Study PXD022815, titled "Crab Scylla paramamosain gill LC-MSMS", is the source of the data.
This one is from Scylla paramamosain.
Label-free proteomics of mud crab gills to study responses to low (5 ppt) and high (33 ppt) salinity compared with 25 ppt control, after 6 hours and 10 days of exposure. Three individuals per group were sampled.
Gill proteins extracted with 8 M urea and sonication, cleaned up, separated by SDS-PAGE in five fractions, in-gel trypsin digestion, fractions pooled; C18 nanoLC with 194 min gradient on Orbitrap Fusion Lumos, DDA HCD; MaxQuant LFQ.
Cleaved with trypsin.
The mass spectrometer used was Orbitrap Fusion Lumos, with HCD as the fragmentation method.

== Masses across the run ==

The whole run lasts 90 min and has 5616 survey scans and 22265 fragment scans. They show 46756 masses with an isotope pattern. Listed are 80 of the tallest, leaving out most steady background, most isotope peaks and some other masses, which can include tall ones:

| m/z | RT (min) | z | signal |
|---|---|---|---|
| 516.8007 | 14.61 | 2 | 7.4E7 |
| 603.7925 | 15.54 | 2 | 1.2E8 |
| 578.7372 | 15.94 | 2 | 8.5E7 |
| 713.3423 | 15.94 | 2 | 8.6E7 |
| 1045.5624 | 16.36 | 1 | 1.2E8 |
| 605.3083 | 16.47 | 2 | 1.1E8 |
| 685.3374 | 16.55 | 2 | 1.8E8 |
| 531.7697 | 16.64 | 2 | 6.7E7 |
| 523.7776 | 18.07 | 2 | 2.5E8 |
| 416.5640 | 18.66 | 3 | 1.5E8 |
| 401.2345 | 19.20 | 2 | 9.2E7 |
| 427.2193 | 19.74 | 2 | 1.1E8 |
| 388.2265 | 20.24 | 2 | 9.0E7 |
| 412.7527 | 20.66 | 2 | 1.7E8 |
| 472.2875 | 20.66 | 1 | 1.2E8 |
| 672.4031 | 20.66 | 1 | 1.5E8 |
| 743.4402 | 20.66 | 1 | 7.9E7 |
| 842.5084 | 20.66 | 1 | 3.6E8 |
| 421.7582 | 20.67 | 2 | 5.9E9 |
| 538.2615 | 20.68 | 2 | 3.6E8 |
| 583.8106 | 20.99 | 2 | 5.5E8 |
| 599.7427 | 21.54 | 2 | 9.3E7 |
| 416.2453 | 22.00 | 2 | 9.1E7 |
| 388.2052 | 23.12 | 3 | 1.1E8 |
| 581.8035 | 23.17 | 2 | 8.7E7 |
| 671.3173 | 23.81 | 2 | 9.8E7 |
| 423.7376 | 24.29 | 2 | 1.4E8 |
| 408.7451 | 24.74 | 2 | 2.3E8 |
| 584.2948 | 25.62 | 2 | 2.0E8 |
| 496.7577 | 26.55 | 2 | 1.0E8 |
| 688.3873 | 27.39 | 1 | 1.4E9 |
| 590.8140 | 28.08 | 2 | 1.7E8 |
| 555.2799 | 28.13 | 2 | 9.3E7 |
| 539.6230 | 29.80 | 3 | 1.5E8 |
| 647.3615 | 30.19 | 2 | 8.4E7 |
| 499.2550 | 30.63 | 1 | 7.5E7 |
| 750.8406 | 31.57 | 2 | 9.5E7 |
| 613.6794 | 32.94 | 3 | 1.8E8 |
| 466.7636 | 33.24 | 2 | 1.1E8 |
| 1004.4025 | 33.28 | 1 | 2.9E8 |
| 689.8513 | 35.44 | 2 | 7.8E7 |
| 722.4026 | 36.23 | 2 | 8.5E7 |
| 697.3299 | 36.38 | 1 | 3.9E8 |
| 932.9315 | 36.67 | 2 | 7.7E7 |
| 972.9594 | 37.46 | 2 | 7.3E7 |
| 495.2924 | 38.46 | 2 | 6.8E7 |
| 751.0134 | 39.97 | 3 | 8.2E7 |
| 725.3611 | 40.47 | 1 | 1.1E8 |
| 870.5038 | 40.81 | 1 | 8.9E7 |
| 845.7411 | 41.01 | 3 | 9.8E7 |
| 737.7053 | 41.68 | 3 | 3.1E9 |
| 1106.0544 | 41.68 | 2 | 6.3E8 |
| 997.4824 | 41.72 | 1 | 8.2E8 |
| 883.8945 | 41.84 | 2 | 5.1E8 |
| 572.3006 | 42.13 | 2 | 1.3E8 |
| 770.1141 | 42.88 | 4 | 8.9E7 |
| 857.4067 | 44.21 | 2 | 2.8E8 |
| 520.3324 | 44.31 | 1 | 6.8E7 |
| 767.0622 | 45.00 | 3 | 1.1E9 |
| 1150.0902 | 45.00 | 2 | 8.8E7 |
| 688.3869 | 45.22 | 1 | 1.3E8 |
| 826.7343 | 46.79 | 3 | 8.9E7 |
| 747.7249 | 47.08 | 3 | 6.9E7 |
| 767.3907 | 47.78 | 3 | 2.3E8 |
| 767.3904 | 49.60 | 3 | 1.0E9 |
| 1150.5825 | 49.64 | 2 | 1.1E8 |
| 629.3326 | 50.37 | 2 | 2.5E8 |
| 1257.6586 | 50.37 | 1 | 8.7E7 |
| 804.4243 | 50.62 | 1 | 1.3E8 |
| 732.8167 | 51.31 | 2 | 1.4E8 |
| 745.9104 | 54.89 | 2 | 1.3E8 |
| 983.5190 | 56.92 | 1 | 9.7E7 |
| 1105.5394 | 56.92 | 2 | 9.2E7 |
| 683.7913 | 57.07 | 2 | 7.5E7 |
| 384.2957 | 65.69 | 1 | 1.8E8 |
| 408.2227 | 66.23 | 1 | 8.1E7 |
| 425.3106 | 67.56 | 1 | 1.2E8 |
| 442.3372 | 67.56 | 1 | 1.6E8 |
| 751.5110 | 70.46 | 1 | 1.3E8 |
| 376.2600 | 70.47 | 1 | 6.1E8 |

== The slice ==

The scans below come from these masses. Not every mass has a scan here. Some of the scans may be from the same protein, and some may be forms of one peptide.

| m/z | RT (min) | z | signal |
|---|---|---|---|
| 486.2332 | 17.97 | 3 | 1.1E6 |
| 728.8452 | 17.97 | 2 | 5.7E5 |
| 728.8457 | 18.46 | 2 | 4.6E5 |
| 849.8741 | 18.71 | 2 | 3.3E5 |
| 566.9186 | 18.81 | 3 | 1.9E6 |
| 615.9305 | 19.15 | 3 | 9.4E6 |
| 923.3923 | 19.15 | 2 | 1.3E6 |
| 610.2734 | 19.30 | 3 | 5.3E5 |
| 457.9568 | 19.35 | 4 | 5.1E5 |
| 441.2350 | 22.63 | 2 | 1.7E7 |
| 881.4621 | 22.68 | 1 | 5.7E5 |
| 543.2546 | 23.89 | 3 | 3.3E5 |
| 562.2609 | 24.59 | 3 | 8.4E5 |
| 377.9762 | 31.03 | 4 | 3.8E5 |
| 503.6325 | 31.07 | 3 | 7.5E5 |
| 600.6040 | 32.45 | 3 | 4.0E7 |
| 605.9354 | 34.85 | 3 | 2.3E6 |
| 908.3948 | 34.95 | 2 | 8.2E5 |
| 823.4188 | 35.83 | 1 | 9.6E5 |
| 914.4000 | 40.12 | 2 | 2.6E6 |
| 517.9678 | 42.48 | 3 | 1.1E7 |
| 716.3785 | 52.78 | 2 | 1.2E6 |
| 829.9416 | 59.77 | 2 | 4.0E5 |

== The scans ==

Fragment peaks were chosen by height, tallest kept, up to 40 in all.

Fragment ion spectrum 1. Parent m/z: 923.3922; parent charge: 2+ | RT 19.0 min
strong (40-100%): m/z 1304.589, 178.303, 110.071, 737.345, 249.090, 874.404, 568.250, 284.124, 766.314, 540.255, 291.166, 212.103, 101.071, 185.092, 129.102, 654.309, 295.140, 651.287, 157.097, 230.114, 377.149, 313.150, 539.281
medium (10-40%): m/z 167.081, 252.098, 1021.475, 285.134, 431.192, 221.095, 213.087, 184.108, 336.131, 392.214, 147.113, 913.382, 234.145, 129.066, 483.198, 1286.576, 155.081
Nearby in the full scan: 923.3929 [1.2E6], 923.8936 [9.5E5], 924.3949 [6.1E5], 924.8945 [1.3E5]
Fragment ions:
m/z 147.113: y1 +K
m/z 234.145: y2 +S
m/z 291.166: y3 +G
m/z 392.214: y4 +T
m/z 539.281: y5 +F
m/z 654.309: y6 +D
m/z 249.090: b2 +M[Oxidation]T
m/z 377.149: b3 +Q
m/z 129.102: y1-H2O
m/z 737.345: y7-CH4SO
m/z 874.404: y8-CH4SO
m/z 1021.475: y9-CH4SO
m/z 1304.589: y12-CH4SO
m/z 185.092: b2-CH4SO
m/z 313.150: b3-CH4SO
m/z 221.095: a2
m/z 284.124: internal PGE
m/z 431.192: internal PGEF
m/z 568.250: internal PGEFH
m/z 101.071: immonium Q
m/z 110.071: immonium H
Rank 1: M[Oxidation]TQTPGEFHM[Oxidation]DFTGSK (confidence 98%)
From: Tyrosinase copper-binding domain-containing protein (O3P69_004988, A0AAW0UDF1)

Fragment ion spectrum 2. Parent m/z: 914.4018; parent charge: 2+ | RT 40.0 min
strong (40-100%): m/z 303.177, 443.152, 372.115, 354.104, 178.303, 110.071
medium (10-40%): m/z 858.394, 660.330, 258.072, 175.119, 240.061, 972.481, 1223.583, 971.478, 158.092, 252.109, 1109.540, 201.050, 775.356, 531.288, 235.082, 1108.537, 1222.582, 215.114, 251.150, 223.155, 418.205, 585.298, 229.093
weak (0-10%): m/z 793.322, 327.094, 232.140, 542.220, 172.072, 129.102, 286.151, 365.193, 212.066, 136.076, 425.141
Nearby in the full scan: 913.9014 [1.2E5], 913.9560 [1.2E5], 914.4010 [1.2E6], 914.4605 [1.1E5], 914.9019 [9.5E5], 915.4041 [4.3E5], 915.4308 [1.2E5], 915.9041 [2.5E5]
Fragment ions:
m/z 175.119: y1 +R
m/z 232.140: y2 +G
m/z 303.177: y3 +A
m/z 418.205: y4 +D
m/z 531.288: y5 +L
m/z 660.330: y6 +E
m/z 775.356: y7 +D
m/z 201.050: b2 +[Formyl]-DG
m/z 258.072: b3 +G
m/z 372.115: b4 +N
m/z 443.152: b5 +A
m/z 542.220: b6 +V
m/z 793.322: b8 +NH
m/z 158.092: y1-NH3
m/z 215.114: y2-NH3
m/z 286.151: y3-NH3
m/z 858.394: y8-CH4SO
m/z 971.478: y9-CH4SO
m/z 1108.537: y10-CH4SO
m/z 1222.582: y11-CH4SO
m/z 240.061: b3-H2O
m/z 354.104: b4-H2O
m/z 425.141: b5-H2O
m/z 172.072: internal GN
m/z 223.155: internal HL-CO
m/z 229.093: internal GGN
m/z 251.150: internal HL
m/z 252.109: internal NH
m/z 365.193: internal NHL
m/z 110.071: immonium H
m/z 972.481: y9-CH4SO M+1
m/z 1109.540: y10-CH4SO M+1
Rank 1: [Formyl]-DGGNAVNHLM[Oxidation]DELDAGR (confidence 90%)
From: Tyrosinase copper-binding domain-containing protein (O3P69_004988, A0AAW0UDF1)

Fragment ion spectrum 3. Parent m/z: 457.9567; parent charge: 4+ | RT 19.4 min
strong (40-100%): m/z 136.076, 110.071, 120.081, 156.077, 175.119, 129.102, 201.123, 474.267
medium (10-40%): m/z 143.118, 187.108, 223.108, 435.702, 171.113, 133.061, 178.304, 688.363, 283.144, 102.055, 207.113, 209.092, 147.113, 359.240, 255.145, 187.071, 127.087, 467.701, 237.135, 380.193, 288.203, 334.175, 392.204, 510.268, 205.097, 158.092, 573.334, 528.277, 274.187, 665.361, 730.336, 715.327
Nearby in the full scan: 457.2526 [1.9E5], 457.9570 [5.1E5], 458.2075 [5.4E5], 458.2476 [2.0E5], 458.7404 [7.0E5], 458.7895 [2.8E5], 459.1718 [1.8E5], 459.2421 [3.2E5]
Fragment ions:
m/z 156.077: y1 +H
m/z 255.145: y2 +V
m/z 392.204: y3 +H
m/z 730.336: y6 +NSH
m/z 467.701: y8(2+) +GM[Oxidation]
m/z 171.113: b2 +VA
m/z 334.175: b3 +Y
m/z 237.135: y2-H2O
m/z 435.702: y8-CH4SO(2+)
m/z 143.118: a2
m/z 187.071: internal GE
m/z 205.097: internal FG
m/z 102.055: immonium E
m/z 110.071: immonium H
m/z 120.081: immonium F
m/z 136.076: immonium Y
Rank 1: VAYFGEDIGM[Oxidation]NSHHVH (confidence 90%)
From: Tyrosinase copper-binding domain-containing protein (O3P69_004988, A0AAW0UDF1)

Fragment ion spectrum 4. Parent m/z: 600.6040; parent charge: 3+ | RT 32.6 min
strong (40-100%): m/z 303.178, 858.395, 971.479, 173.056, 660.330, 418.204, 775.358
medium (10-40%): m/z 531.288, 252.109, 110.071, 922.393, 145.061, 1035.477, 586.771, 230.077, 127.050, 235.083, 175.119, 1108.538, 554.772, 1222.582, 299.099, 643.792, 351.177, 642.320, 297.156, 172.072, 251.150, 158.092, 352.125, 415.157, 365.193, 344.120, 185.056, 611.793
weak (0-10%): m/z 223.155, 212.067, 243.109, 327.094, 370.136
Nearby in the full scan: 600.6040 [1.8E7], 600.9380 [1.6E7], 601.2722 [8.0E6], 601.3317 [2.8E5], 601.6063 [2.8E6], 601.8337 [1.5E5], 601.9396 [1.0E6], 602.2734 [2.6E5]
Compared with scan 2, this peptide measures about 28.00 Da lighter. Recurring here: that scan's y1, y3, y4, y5, y6 and y7. Shifted by that mass: that scan's b2 to 173.056, b3 to 230.077, b4 to 344.120, b5 to 415.157.
Fragment ions:
m/z 175.119: y1 +R
m/z 303.178: y3 +AG
m/z 418.204: y4 +D
m/z 531.288: y5 +L
m/z 660.330: y6 +E
m/z 775.358: y7 +D
m/z 922.393: y8 +M[Oxidation]
m/z 1035.477: y9 +L
m/z 586.771: y10(2+) +H
m/z 643.792: y11(2+) +N
m/z 173.056: b2 +DG
m/z 230.077: b3 +G
m/z 344.120: b4 +N
m/z 415.157: b5 +A
m/z 158.092: y1-NH3
m/z 642.320: y6-H2O
m/z 858.395: y8-CH4SO
m/z 971.479: y9-CH4SO
m/z 1108.538: y10-CH4SO
m/z 554.772: y10-CH4SO(2+)
m/z 1222.582: y11-CH4SO
m/z 611.793: y11-CH4SO(2+)
m/z 212.067: b3-H2O
m/z 327.094: b4-NH3
m/z 145.061: a2
m/z 172.072: internal GN
m/z 223.155: internal HL-CO
m/z 243.109: internal GNA
m/z 251.150: internal HL
m/z 252.109: internal NH
m/z 351.177: internal VNH
m/z 365.193: internal NHL
m/z 110.071: immonium H
Rank 1: DGGNAVNHLM[Oxidation]DELDAGR (confidence 99%)
From: Tyrosinase copper-binding domain-containing protein (O3P69_004988, A0AAW0UDF1)

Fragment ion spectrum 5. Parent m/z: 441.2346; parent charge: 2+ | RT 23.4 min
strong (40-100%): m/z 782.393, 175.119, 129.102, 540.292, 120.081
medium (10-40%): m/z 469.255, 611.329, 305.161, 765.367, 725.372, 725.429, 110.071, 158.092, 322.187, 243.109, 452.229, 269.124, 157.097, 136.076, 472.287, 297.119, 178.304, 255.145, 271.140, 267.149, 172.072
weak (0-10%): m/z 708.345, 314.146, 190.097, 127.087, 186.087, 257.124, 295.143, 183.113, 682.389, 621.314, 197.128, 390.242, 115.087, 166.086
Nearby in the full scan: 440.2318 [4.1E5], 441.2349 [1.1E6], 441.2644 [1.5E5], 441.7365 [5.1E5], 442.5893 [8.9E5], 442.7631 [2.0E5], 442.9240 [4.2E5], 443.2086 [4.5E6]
Fragment ions:
m/z 175.119: y1 +R
m/z 322.187: y2 +F
m/z 469.255: y3 +F
m/z 540.292: y4 +A
m/z 611.329: y5 +A
m/z 725.372: y6 +N
m/z 782.393: y7 +G
m/z 157.097: b2 +VG
m/z 271.140: b3 +N
m/z 158.092: y1-NH3
m/z 305.161: y2-NH3
m/z 452.229: y3-NH3
m/z 708.345: y6-NH3
m/z 765.367: y7-NH3
m/z 129.102: a2
m/z 172.072: internal GN
m/z 186.087: internal NA
m/z 243.109: internal GNA
m/z 257.124: internal NAA
m/z 267.149: internal FF-CO
m/z 295.143: internal FF
m/z 314.146: internal GNAA
m/z 120.081: immonium F
Rank 1: VGNAAFFR (confidence 99%)
From: Tyrosinase copper-binding domain-containing protein (O3P69_004988, A0AAW0UDF1)

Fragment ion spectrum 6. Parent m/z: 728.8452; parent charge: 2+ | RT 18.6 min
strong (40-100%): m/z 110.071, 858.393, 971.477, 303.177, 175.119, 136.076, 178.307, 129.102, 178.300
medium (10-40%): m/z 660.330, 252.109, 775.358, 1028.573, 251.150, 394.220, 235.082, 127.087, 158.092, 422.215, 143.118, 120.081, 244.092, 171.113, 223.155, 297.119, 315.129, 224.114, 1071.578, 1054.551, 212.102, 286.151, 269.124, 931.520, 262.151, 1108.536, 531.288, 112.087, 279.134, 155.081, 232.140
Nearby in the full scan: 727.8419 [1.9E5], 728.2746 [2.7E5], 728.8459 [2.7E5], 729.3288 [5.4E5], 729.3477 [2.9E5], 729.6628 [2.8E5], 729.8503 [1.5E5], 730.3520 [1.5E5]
Against scan 4, this peptide measures about 343.11 Da lighter. Shared peaks include scan 4's y1, y3, y5, y6 and y7.
Fragment ions:
m/z 175.119: y1 +R
m/z 232.140: y2 +G
m/z 303.177: y3 +A
m/z 531.288: y5 +LD
m/z 660.330: y6 +E
m/z 775.358: y7 +D
m/z 171.113: b2 +AV
m/z 422.215: b4 +NH
m/z 158.092: y1-NH3
m/z 286.151: y3-NH3
m/z 858.393: y8-CH4SO
m/z 971.477: y9-CH4SO
m/z 1108.536: y10-CH4SO
m/z 143.118: a2
m/z 394.220: a4
m/z 244.092: internal DAG
m/z 110.071: immonium H
m/z 112.087: immonium R-NH3
Rank 1: AVNHLM[Oxidation]DELDAGR (confidence 99%)
From: Tyrosinase copper-binding domain-containing protein (O3P69_004988, A0AAW0UDF1)

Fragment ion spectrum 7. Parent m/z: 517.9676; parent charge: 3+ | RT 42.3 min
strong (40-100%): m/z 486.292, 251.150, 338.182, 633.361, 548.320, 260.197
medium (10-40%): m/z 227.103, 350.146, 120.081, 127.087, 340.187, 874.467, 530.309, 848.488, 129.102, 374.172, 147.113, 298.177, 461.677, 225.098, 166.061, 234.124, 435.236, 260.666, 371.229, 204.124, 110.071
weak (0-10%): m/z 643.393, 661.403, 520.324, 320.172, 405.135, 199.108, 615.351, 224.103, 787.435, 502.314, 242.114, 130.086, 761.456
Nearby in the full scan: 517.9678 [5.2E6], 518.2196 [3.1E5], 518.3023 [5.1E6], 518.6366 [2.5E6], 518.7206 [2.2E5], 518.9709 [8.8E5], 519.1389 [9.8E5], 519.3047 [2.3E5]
Fragment ions: nothing assigned
Rank 1: no peptide assigned

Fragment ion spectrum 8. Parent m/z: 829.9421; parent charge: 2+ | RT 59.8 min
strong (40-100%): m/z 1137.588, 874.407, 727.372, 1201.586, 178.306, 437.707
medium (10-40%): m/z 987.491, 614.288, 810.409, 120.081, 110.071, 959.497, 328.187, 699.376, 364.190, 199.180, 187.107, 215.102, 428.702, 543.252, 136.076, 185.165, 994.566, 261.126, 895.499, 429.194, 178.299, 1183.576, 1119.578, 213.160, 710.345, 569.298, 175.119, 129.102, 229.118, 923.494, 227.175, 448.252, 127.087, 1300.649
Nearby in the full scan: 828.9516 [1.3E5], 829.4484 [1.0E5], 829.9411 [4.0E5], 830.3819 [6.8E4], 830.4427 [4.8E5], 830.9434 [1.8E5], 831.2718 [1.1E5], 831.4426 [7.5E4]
Fragment ions:
m/z 543.252: b4
m/z 614.288: b5 +A
m/z 727.372: b6 +L
m/z 874.407: b7 +M[Oxidation]
m/z 437.707: b7(2+)
m/z 987.491: b8 +L
m/z 1201.586: b10 +VD
m/z 1300.649: b11 +V
m/z 229.118: y2-NH3
m/z 710.345: b6-NH3
m/z 810.409: b7-CH4SO
m/z 428.702: b7-H2O(2+)
m/z 429.194: b7-NH3(2+)
m/z 923.494: b8-CH4SO
m/z 1137.588: b10-CH4SO
m/z 1183.576: b10-H2O
m/z 699.376: a6
m/z 959.497: a8
m/z 185.165: internal LV-CO
m/z 187.107: internal VD-CO
m/z 199.180: internal LL-CO
m/z 213.160: internal LV
m/z 215.102: internal VD
m/z 227.175: internal LL
m/z 261.126: internal LM[Oxidation]
m/z 328.187: internal LVD
Rank 1: QREEALM[Oxidation]LVDVLLN (confidence 99%)
From: Tyrosinase copper-binding domain-containing protein (O3P69_004988, A0AAW0UDF1)

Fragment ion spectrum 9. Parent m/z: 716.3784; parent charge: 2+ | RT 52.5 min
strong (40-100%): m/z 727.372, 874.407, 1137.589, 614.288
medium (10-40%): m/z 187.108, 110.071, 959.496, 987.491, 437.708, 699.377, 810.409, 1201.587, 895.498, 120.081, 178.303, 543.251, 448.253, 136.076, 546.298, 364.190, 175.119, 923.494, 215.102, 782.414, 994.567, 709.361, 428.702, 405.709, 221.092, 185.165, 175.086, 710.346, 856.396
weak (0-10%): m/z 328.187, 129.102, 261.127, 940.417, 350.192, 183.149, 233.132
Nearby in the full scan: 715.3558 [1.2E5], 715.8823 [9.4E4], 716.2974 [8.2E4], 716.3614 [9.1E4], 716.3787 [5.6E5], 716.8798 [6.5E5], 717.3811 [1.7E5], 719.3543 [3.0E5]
Compared with scan 8, the neutral mass is about 227.13 Da lighter. Recurring here: scan 8's b4, b5, b6, b7, b7(2+), b8 and b10.
Fragment ions:
m/z 543.251: b4
m/z 614.288: b5 +A
m/z 727.372: b6 +L
m/z 364.190: b6(2+)
m/z 874.407: b7 +M[Oxidation]
m/z 437.708: b7(2+)
m/z 987.491: b8 +L
m/z 1201.587: b10 +VD
m/z 328.187: y3-H2O
m/z 709.361: b6-H2O
m/z 710.346: b6-NH3
m/z 810.409: b7-CH4SO
m/z 856.396: b7-H2O
m/z 428.702: b7-H2O(2+)
m/z 923.494: b8-CH4SO
m/z 1137.589: b10-CH4SO
m/z 699.377: a6
m/z 959.496: a8
m/z 187.108: internal VD-CO
m/z 215.102: internal VD
m/z 233.132: internal LM[Oxidation]-CO
m/z 261.127: internal LM[Oxidation]
Rank 1: QREEALM[Oxidation]LVDVL (confidence 99%)
From: Tyrosinase copper-binding domain-containing protein (O3P69_004988, A0AAW0UDF1)

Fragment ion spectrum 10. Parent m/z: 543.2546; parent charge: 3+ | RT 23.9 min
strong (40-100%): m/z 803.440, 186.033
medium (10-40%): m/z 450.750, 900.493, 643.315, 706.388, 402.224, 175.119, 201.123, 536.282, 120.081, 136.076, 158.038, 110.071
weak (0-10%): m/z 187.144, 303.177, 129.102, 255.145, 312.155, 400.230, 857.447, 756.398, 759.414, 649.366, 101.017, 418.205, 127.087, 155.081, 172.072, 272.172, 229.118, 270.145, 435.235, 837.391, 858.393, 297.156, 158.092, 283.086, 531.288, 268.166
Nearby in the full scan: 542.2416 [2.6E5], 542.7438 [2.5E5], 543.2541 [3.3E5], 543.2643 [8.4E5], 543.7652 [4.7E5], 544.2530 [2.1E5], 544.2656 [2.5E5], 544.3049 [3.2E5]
Relative to scan 6, the neutral mass is about 171.07 Da heavier. Recurring here: scan 6's y1, y3 and y5.
Fragment ions:
m/z 175.119: y1 +R
m/z 303.177: y3 +AG
m/z 418.205: y4 +D
m/z 531.288: y5 +L
m/z 172.072: b2 +GN
m/z 158.092: y1-NH3
m/z 858.393: y8-CH4SO
m/z 110.071: immonium H
Rank 1: GNAVNHLM[Oxidation]DELDAGR (confidence 80%)
From: Tyrosinase copper-binding domain-containing protein (O3P69_004988, A0AAW0UDF1), if the peptide is right

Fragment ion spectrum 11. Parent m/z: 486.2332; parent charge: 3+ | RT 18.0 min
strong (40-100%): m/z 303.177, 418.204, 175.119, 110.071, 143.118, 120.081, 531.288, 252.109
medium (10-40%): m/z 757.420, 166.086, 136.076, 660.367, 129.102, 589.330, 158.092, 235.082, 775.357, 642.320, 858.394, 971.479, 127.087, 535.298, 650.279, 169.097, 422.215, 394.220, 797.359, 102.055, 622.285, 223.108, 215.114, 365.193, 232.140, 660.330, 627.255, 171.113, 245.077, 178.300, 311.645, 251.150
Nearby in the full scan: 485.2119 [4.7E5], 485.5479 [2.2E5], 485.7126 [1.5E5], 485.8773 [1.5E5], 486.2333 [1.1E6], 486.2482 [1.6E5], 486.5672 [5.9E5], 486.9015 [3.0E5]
Same neutral mass as scan 6, at another charge. The peaks in common include that scan's b2, b4, y1, y2, y3, y5, y6 and y7.
Fragment ions:
m/z 175.119: y1 +R
m/z 232.140: y2 +G
m/z 303.177: y3 +A
m/z 418.204: y4 +D
m/z 531.288: y5 +L
m/z 660.330: y6 +E
m/z 775.357: y7 +D
m/z 171.113: b2 +AV
m/z 422.215: b4 +NH
m/z 535.298: b5 +L
m/z 797.359: b7 +M[Oxidation]D
m/z 158.092: y1-NH3
m/z 215.114: y2-NH3
m/z 642.320: y6-H2O
m/z 858.394: y8-CH4SO
m/z 971.479: y9-CH4SO
m/z 143.118: a2
m/z 394.220: a4
m/z 245.077: internal DE
m/z 251.150: internal HL
m/z 252.109: internal NH
m/z 365.193: internal NHL
m/z 102.055: immonium E
m/z 110.071: immonium H
Rank 1: AVNHLM[Oxidation]DELDAGR (confidence 99%)
From: Tyrosinase copper-binding domain-containing protein (O3P69_004988, A0AAW0UDF1)

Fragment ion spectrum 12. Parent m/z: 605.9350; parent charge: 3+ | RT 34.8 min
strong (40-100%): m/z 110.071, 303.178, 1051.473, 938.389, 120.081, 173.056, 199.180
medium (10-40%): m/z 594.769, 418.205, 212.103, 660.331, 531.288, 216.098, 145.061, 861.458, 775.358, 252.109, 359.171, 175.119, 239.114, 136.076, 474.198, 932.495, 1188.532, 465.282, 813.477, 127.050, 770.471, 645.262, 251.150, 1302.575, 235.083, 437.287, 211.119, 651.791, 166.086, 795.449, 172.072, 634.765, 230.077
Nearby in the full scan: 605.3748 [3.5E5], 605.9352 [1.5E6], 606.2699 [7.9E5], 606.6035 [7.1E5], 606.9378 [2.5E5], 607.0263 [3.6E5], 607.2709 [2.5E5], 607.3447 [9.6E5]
Relative to scan 4, the neutral mass is about 15.99 Da heavier. Recurring here: that scan's b2, b3, y1, y3, y4, y5, y6 and y7. Moved by the same mass, divided by the ion's charge: that scan's y8 to 938.389, y9 to 1051.473, y10(2+) to 594.769, y11(2+) to 651.791.
Fragment ions:
m/z 175.119: y1 +R
m/z 303.178: y3 +AG
m/z 418.205: y4 +D
m/z 531.288: y5 +L
m/z 660.331: y6 +E
m/z 775.358: y7 +D
m/z 938.389: y8 +M[Dioxidation]
m/z 1051.473: y9 +L
m/z 1188.532: y10 +H
m/z 594.769: y10(2+)
m/z 1302.575: y11 +N
m/z 651.791: y11(2+)
m/z 173.056: b2 +DG
m/z 230.077: b3 +G
m/z 145.061: a2
m/z 172.072: internal GN
m/z 251.150: internal HL
m/z 252.109: internal NH
m/z 110.071: immonium H
Rank 1: DGGNAVNHLM[Dioxidation]DELDAGR (confidence 90%)
From: Tyrosinase copper-binding domain-containing protein (O3P69_004988, A0AAW0UDF1)

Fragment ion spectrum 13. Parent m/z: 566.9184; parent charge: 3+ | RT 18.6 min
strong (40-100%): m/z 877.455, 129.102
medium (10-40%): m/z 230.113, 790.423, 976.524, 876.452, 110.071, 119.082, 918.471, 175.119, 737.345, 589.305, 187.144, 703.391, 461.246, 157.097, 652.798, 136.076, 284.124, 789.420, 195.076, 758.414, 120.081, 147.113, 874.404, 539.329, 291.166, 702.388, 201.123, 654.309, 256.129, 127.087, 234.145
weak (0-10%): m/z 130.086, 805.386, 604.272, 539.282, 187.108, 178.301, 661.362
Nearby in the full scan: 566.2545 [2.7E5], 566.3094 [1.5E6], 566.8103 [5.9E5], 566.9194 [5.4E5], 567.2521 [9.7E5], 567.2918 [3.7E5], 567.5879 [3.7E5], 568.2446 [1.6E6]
Against scan 1, the neutral mass is about 147.04 Da lighter. The peaks in common include that scan's y1, y2, y3, y5 and y6. Shifted by that mass: scan 1's b3 to 230.113 (b2 here).
Fragment ions:
m/z 147.113: y1 +K
m/z 234.145: y2 +S
m/z 291.166: y3 +G
m/z 539.282: y5 +FT
m/z 654.309: y6 +D
m/z 230.113: b2 +TQ
m/z 129.102: y1-H2O
m/z 130.086: y1-NH3
m/z 737.345: y7-CH4SO
m/z 874.404: y8-CH4SO
m/z 110.071: immonium H
m/z 120.081: immonium F
Rank 1: TQTPGEFHM[Oxidation]DFTGSK (confidence 90%)
From: Tyrosinase copper-binding domain-containing protein (O3P69_004988, A0AAW0UDF1)

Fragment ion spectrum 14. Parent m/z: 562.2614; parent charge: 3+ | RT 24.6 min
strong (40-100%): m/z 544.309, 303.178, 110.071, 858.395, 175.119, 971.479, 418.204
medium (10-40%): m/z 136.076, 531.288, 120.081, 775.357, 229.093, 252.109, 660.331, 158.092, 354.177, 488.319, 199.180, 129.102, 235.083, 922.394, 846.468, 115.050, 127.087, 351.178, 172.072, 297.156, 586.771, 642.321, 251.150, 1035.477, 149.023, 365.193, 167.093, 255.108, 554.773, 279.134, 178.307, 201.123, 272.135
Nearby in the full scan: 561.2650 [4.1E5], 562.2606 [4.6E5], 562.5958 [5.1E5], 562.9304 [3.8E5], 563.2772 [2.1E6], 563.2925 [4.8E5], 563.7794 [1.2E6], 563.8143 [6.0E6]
Relative to scan 4, the neutral mass is about 115.03 Da lighter. Shared peaks include scan 4's y3, y4, y5, y6, y7, y8, y9 and y10(2+). Moved by the same mass: scan 4's b3 to 115.050 (b2 here), b4 to 229.093 (b3 here).
Fragment ions:
m/z 175.119: y1 +R
m/z 303.178: y3 +AG
m/z 418.204: y4 +D
m/z 531.288: y5 +L
m/z 660.331: y6 +E
m/z 775.357: y7 +D
m/z 922.394: y8 +M[Oxidation]
m/z 1035.477: y9 +L
m/z 586.771: y10(2+) +H
m/z 115.050: b2 +GG
m/z 229.093: b3 +N
m/z 158.092: y1-NH3
m/z 642.321: y6-H2O
m/z 858.395: y8-CH4SO
m/z 971.479: y9-CH4SO
m/z 554.773: y10-CH4SO(2+)
m/z 172.072: internal GN
m/z 251.150: internal HL
m/z 252.109: internal NH
m/z 351.178: internal VNH
m/z 365.193: internal NHL
m/z 110.071: immonium H
Rank 1: GGNAVNHLM[Oxidation]DELDAGR (confidence 99%)
From: Tyrosinase copper-binding domain-containing protein (O3P69_004988, A0AAW0UDF1)

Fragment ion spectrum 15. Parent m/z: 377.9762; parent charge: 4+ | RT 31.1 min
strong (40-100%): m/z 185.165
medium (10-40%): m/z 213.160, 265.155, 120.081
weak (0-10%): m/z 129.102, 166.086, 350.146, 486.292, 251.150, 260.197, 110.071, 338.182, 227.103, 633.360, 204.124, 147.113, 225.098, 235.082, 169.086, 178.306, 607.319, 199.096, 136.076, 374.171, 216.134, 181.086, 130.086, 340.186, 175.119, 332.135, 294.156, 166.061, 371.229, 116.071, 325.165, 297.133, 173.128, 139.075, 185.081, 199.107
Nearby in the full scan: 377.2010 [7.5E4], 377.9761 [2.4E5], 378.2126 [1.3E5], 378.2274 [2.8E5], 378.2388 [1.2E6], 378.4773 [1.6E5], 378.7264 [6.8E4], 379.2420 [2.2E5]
Fragment ions:
m/z 147.113: y1 +K
m/z 260.197: y2 +L
m/z 486.292: y4 +PE
m/z 633.360: y5 +F
m/z 251.150: b2 +IH
m/z 338.182: b3 +S
m/z 129.102: y1-H2O
m/z 130.086: y1-NH3
m/z 371.229: y3-H2O
m/z 110.071: immonium H
m/z 120.081: immonium F
Rank 1: IHSPILSKFPELK (confidence 99%)
From: Tyrosinase copper-binding domain-containing protein (O3P69_004988, A0AAW0UDF1)

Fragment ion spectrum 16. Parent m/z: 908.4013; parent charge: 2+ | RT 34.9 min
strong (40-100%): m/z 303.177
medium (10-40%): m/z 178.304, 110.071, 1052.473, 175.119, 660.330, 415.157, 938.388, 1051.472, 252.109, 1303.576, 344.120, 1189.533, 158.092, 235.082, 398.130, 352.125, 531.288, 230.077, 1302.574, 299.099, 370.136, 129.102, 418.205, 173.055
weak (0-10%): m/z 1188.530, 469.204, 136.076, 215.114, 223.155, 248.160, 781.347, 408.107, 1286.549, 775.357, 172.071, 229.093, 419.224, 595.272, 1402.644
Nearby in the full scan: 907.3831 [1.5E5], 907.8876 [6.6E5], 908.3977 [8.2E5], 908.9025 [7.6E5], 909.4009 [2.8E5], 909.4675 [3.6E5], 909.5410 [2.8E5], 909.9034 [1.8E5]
Same neutral mass as scan 12, at another charge and at about the same time. The peaks in common include scan 12's y4, y5, y6, y7, y8, y9, y10 and y11.
Fragment ions:
m/z 175.119: y1 +R
m/z 303.177: y3 +AG
m/z 418.205: y4 +D
m/z 531.288: y5 +L
m/z 660.330: y6 +E
m/z 775.357: y7 +D
m/z 938.388: y8 +M[Dioxidation]
m/z 1051.472: y9 +L
m/z 1188.530: y10 +H
m/z 1302.574: y11 +N
m/z 173.055: b2 +DG
m/z 230.077: b3 +G
m/z 344.120: b4 +N
m/z 415.157: b5 +A
m/z 158.092: y1-NH3
m/z 215.114: y2-NH3
m/z 398.130: b5-NH3
m/z 172.071: internal GN
m/z 229.093: internal GGN
m/z 252.109: internal NH
m/z 408.107: internal M[Dioxidation]DE
m/z 110.071: immonium H
m/z 1052.473: y9 M+1
Rank 1: DGGNAVNHLM[Dioxidation]DELDAGR (confidence 90%)
From: Tyrosinase copper-binding domain-containing protein (O3P69_004988, A0AAW0UDF1)

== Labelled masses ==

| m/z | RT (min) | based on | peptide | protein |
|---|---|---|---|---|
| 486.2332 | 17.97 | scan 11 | AVNHLM[Oxidation]DELDAGR | Tyrosinase copper-binding domain-containing protein (A0AAW0UDF1) |
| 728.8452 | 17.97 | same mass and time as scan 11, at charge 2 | AVNHLM[Oxidation]DELDAGR | Tyrosinase copper-binding domain-containing protein (A0AAW0UDF1) |
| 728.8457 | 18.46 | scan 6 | AVNHLM[Oxidation]DELDAGR | Tyrosinase copper-binding domain-containing protein (A0AAW0UDF1) |
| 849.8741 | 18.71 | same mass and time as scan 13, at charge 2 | TQTPGEFHM[Oxidation]DFTGSK | Tyrosinase copper-binding domain-containing protein (A0AAW0UDF1) |
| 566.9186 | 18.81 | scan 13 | TQTPGEFHM[Oxidation]DFTGSK | Tyrosinase copper-binding domain-containing protein (A0AAW0UDF1) |
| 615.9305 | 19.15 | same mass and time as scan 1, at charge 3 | M[Oxidation]TQTPGEFHM[Oxidation]DFTGSK | Tyrosinase copper-binding domain-containing protein (A0AAW0UDF1) |
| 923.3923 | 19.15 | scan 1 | M[Oxidation]TQTPGEFHM[Oxidation]DFTGSK | Tyrosinase copper-binding domain-containing protein (A0AAW0UDF1) |
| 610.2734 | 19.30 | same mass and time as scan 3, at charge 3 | VAYFGEDIGM[Oxidation]NSHHVH | Tyrosinase copper-binding domain-containing protein (A0AAW0UDF1) |
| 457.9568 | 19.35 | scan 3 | VAYFGEDIGM[Oxidation]NSHHVH | Tyrosinase copper-binding domain-containing protein (A0AAW0UDF1) |
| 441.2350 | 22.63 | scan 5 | VGNAAFFR | Tyrosinase copper-binding domain-containing protein (A0AAW0UDF1) |
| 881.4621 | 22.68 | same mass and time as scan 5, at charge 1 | VGNAAFFR | Tyrosinase copper-binding domain-containing protein (A0AAW0UDF1) |
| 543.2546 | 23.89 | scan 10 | GNAVNHLM[Oxidation]DELDAGR (uncertain) | Tyrosinase copper-binding domain-containing protein (A0AAW0UDF1), if the peptide is right |
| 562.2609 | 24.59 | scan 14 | GGNAVNHLM[Oxidation]DELDAGR | Tyrosinase copper-binding domain-containing protein (A0AAW0UDF1) |
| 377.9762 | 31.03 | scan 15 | IHSPILSKFPELK | Tyrosinase copper-binding domain-containing protein (A0AAW0UDF1) |
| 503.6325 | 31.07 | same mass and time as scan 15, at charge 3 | IHSPILSKFPELK | Tyrosinase copper-binding domain-containing protein (A0AAW0UDF1) |
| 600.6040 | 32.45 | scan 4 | DGGNAVNHLM[Oxidation]DELDAGR | Tyrosinase copper-binding domain-containing protein (A0AAW0UDF1) |
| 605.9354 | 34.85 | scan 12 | DGGNAVNHLM[Dioxidation]DELDAGR | Tyrosinase copper-binding domain-containing protein (A0AAW0UDF1) |
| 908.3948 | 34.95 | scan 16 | DGGNAVNHLM[Dioxidation]DELDAGR | Tyrosinase copper-binding domain-containing protein (A0AAW0UDF1) |
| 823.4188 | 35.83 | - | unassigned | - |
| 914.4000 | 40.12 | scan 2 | [Formyl]-DGGNAVNHLM[Oxidation]DELDAGR | Tyrosinase copper-binding domain-containing protein (A0AAW0UDF1) |
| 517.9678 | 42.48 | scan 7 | unassigned | - |
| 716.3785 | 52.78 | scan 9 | QREEALM[Oxidation]LVDVL | Tyrosinase copper-binding domain-containing protein (A0AAW0UDF1) |
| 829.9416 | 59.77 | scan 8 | QREEALM[Oxidation]LVDVLLN | Tyrosinase copper-binding domain-containing protein (A0AAW0UDF1) |

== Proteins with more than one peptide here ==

- Scans 1, 2, 3, 4, 5, 6, 8, 9, 11, 12, 13, 14, 15 and 16: 10 peptides of Tyrosinase copper-binding domain-containing protein (O3P69_004988, A0AAW0UDF1). These scans cover residues 35-47, 64-80, 95-108, 116-123, 175-190 and 197-212 of its 834 residues. Scan 10 may belong here too.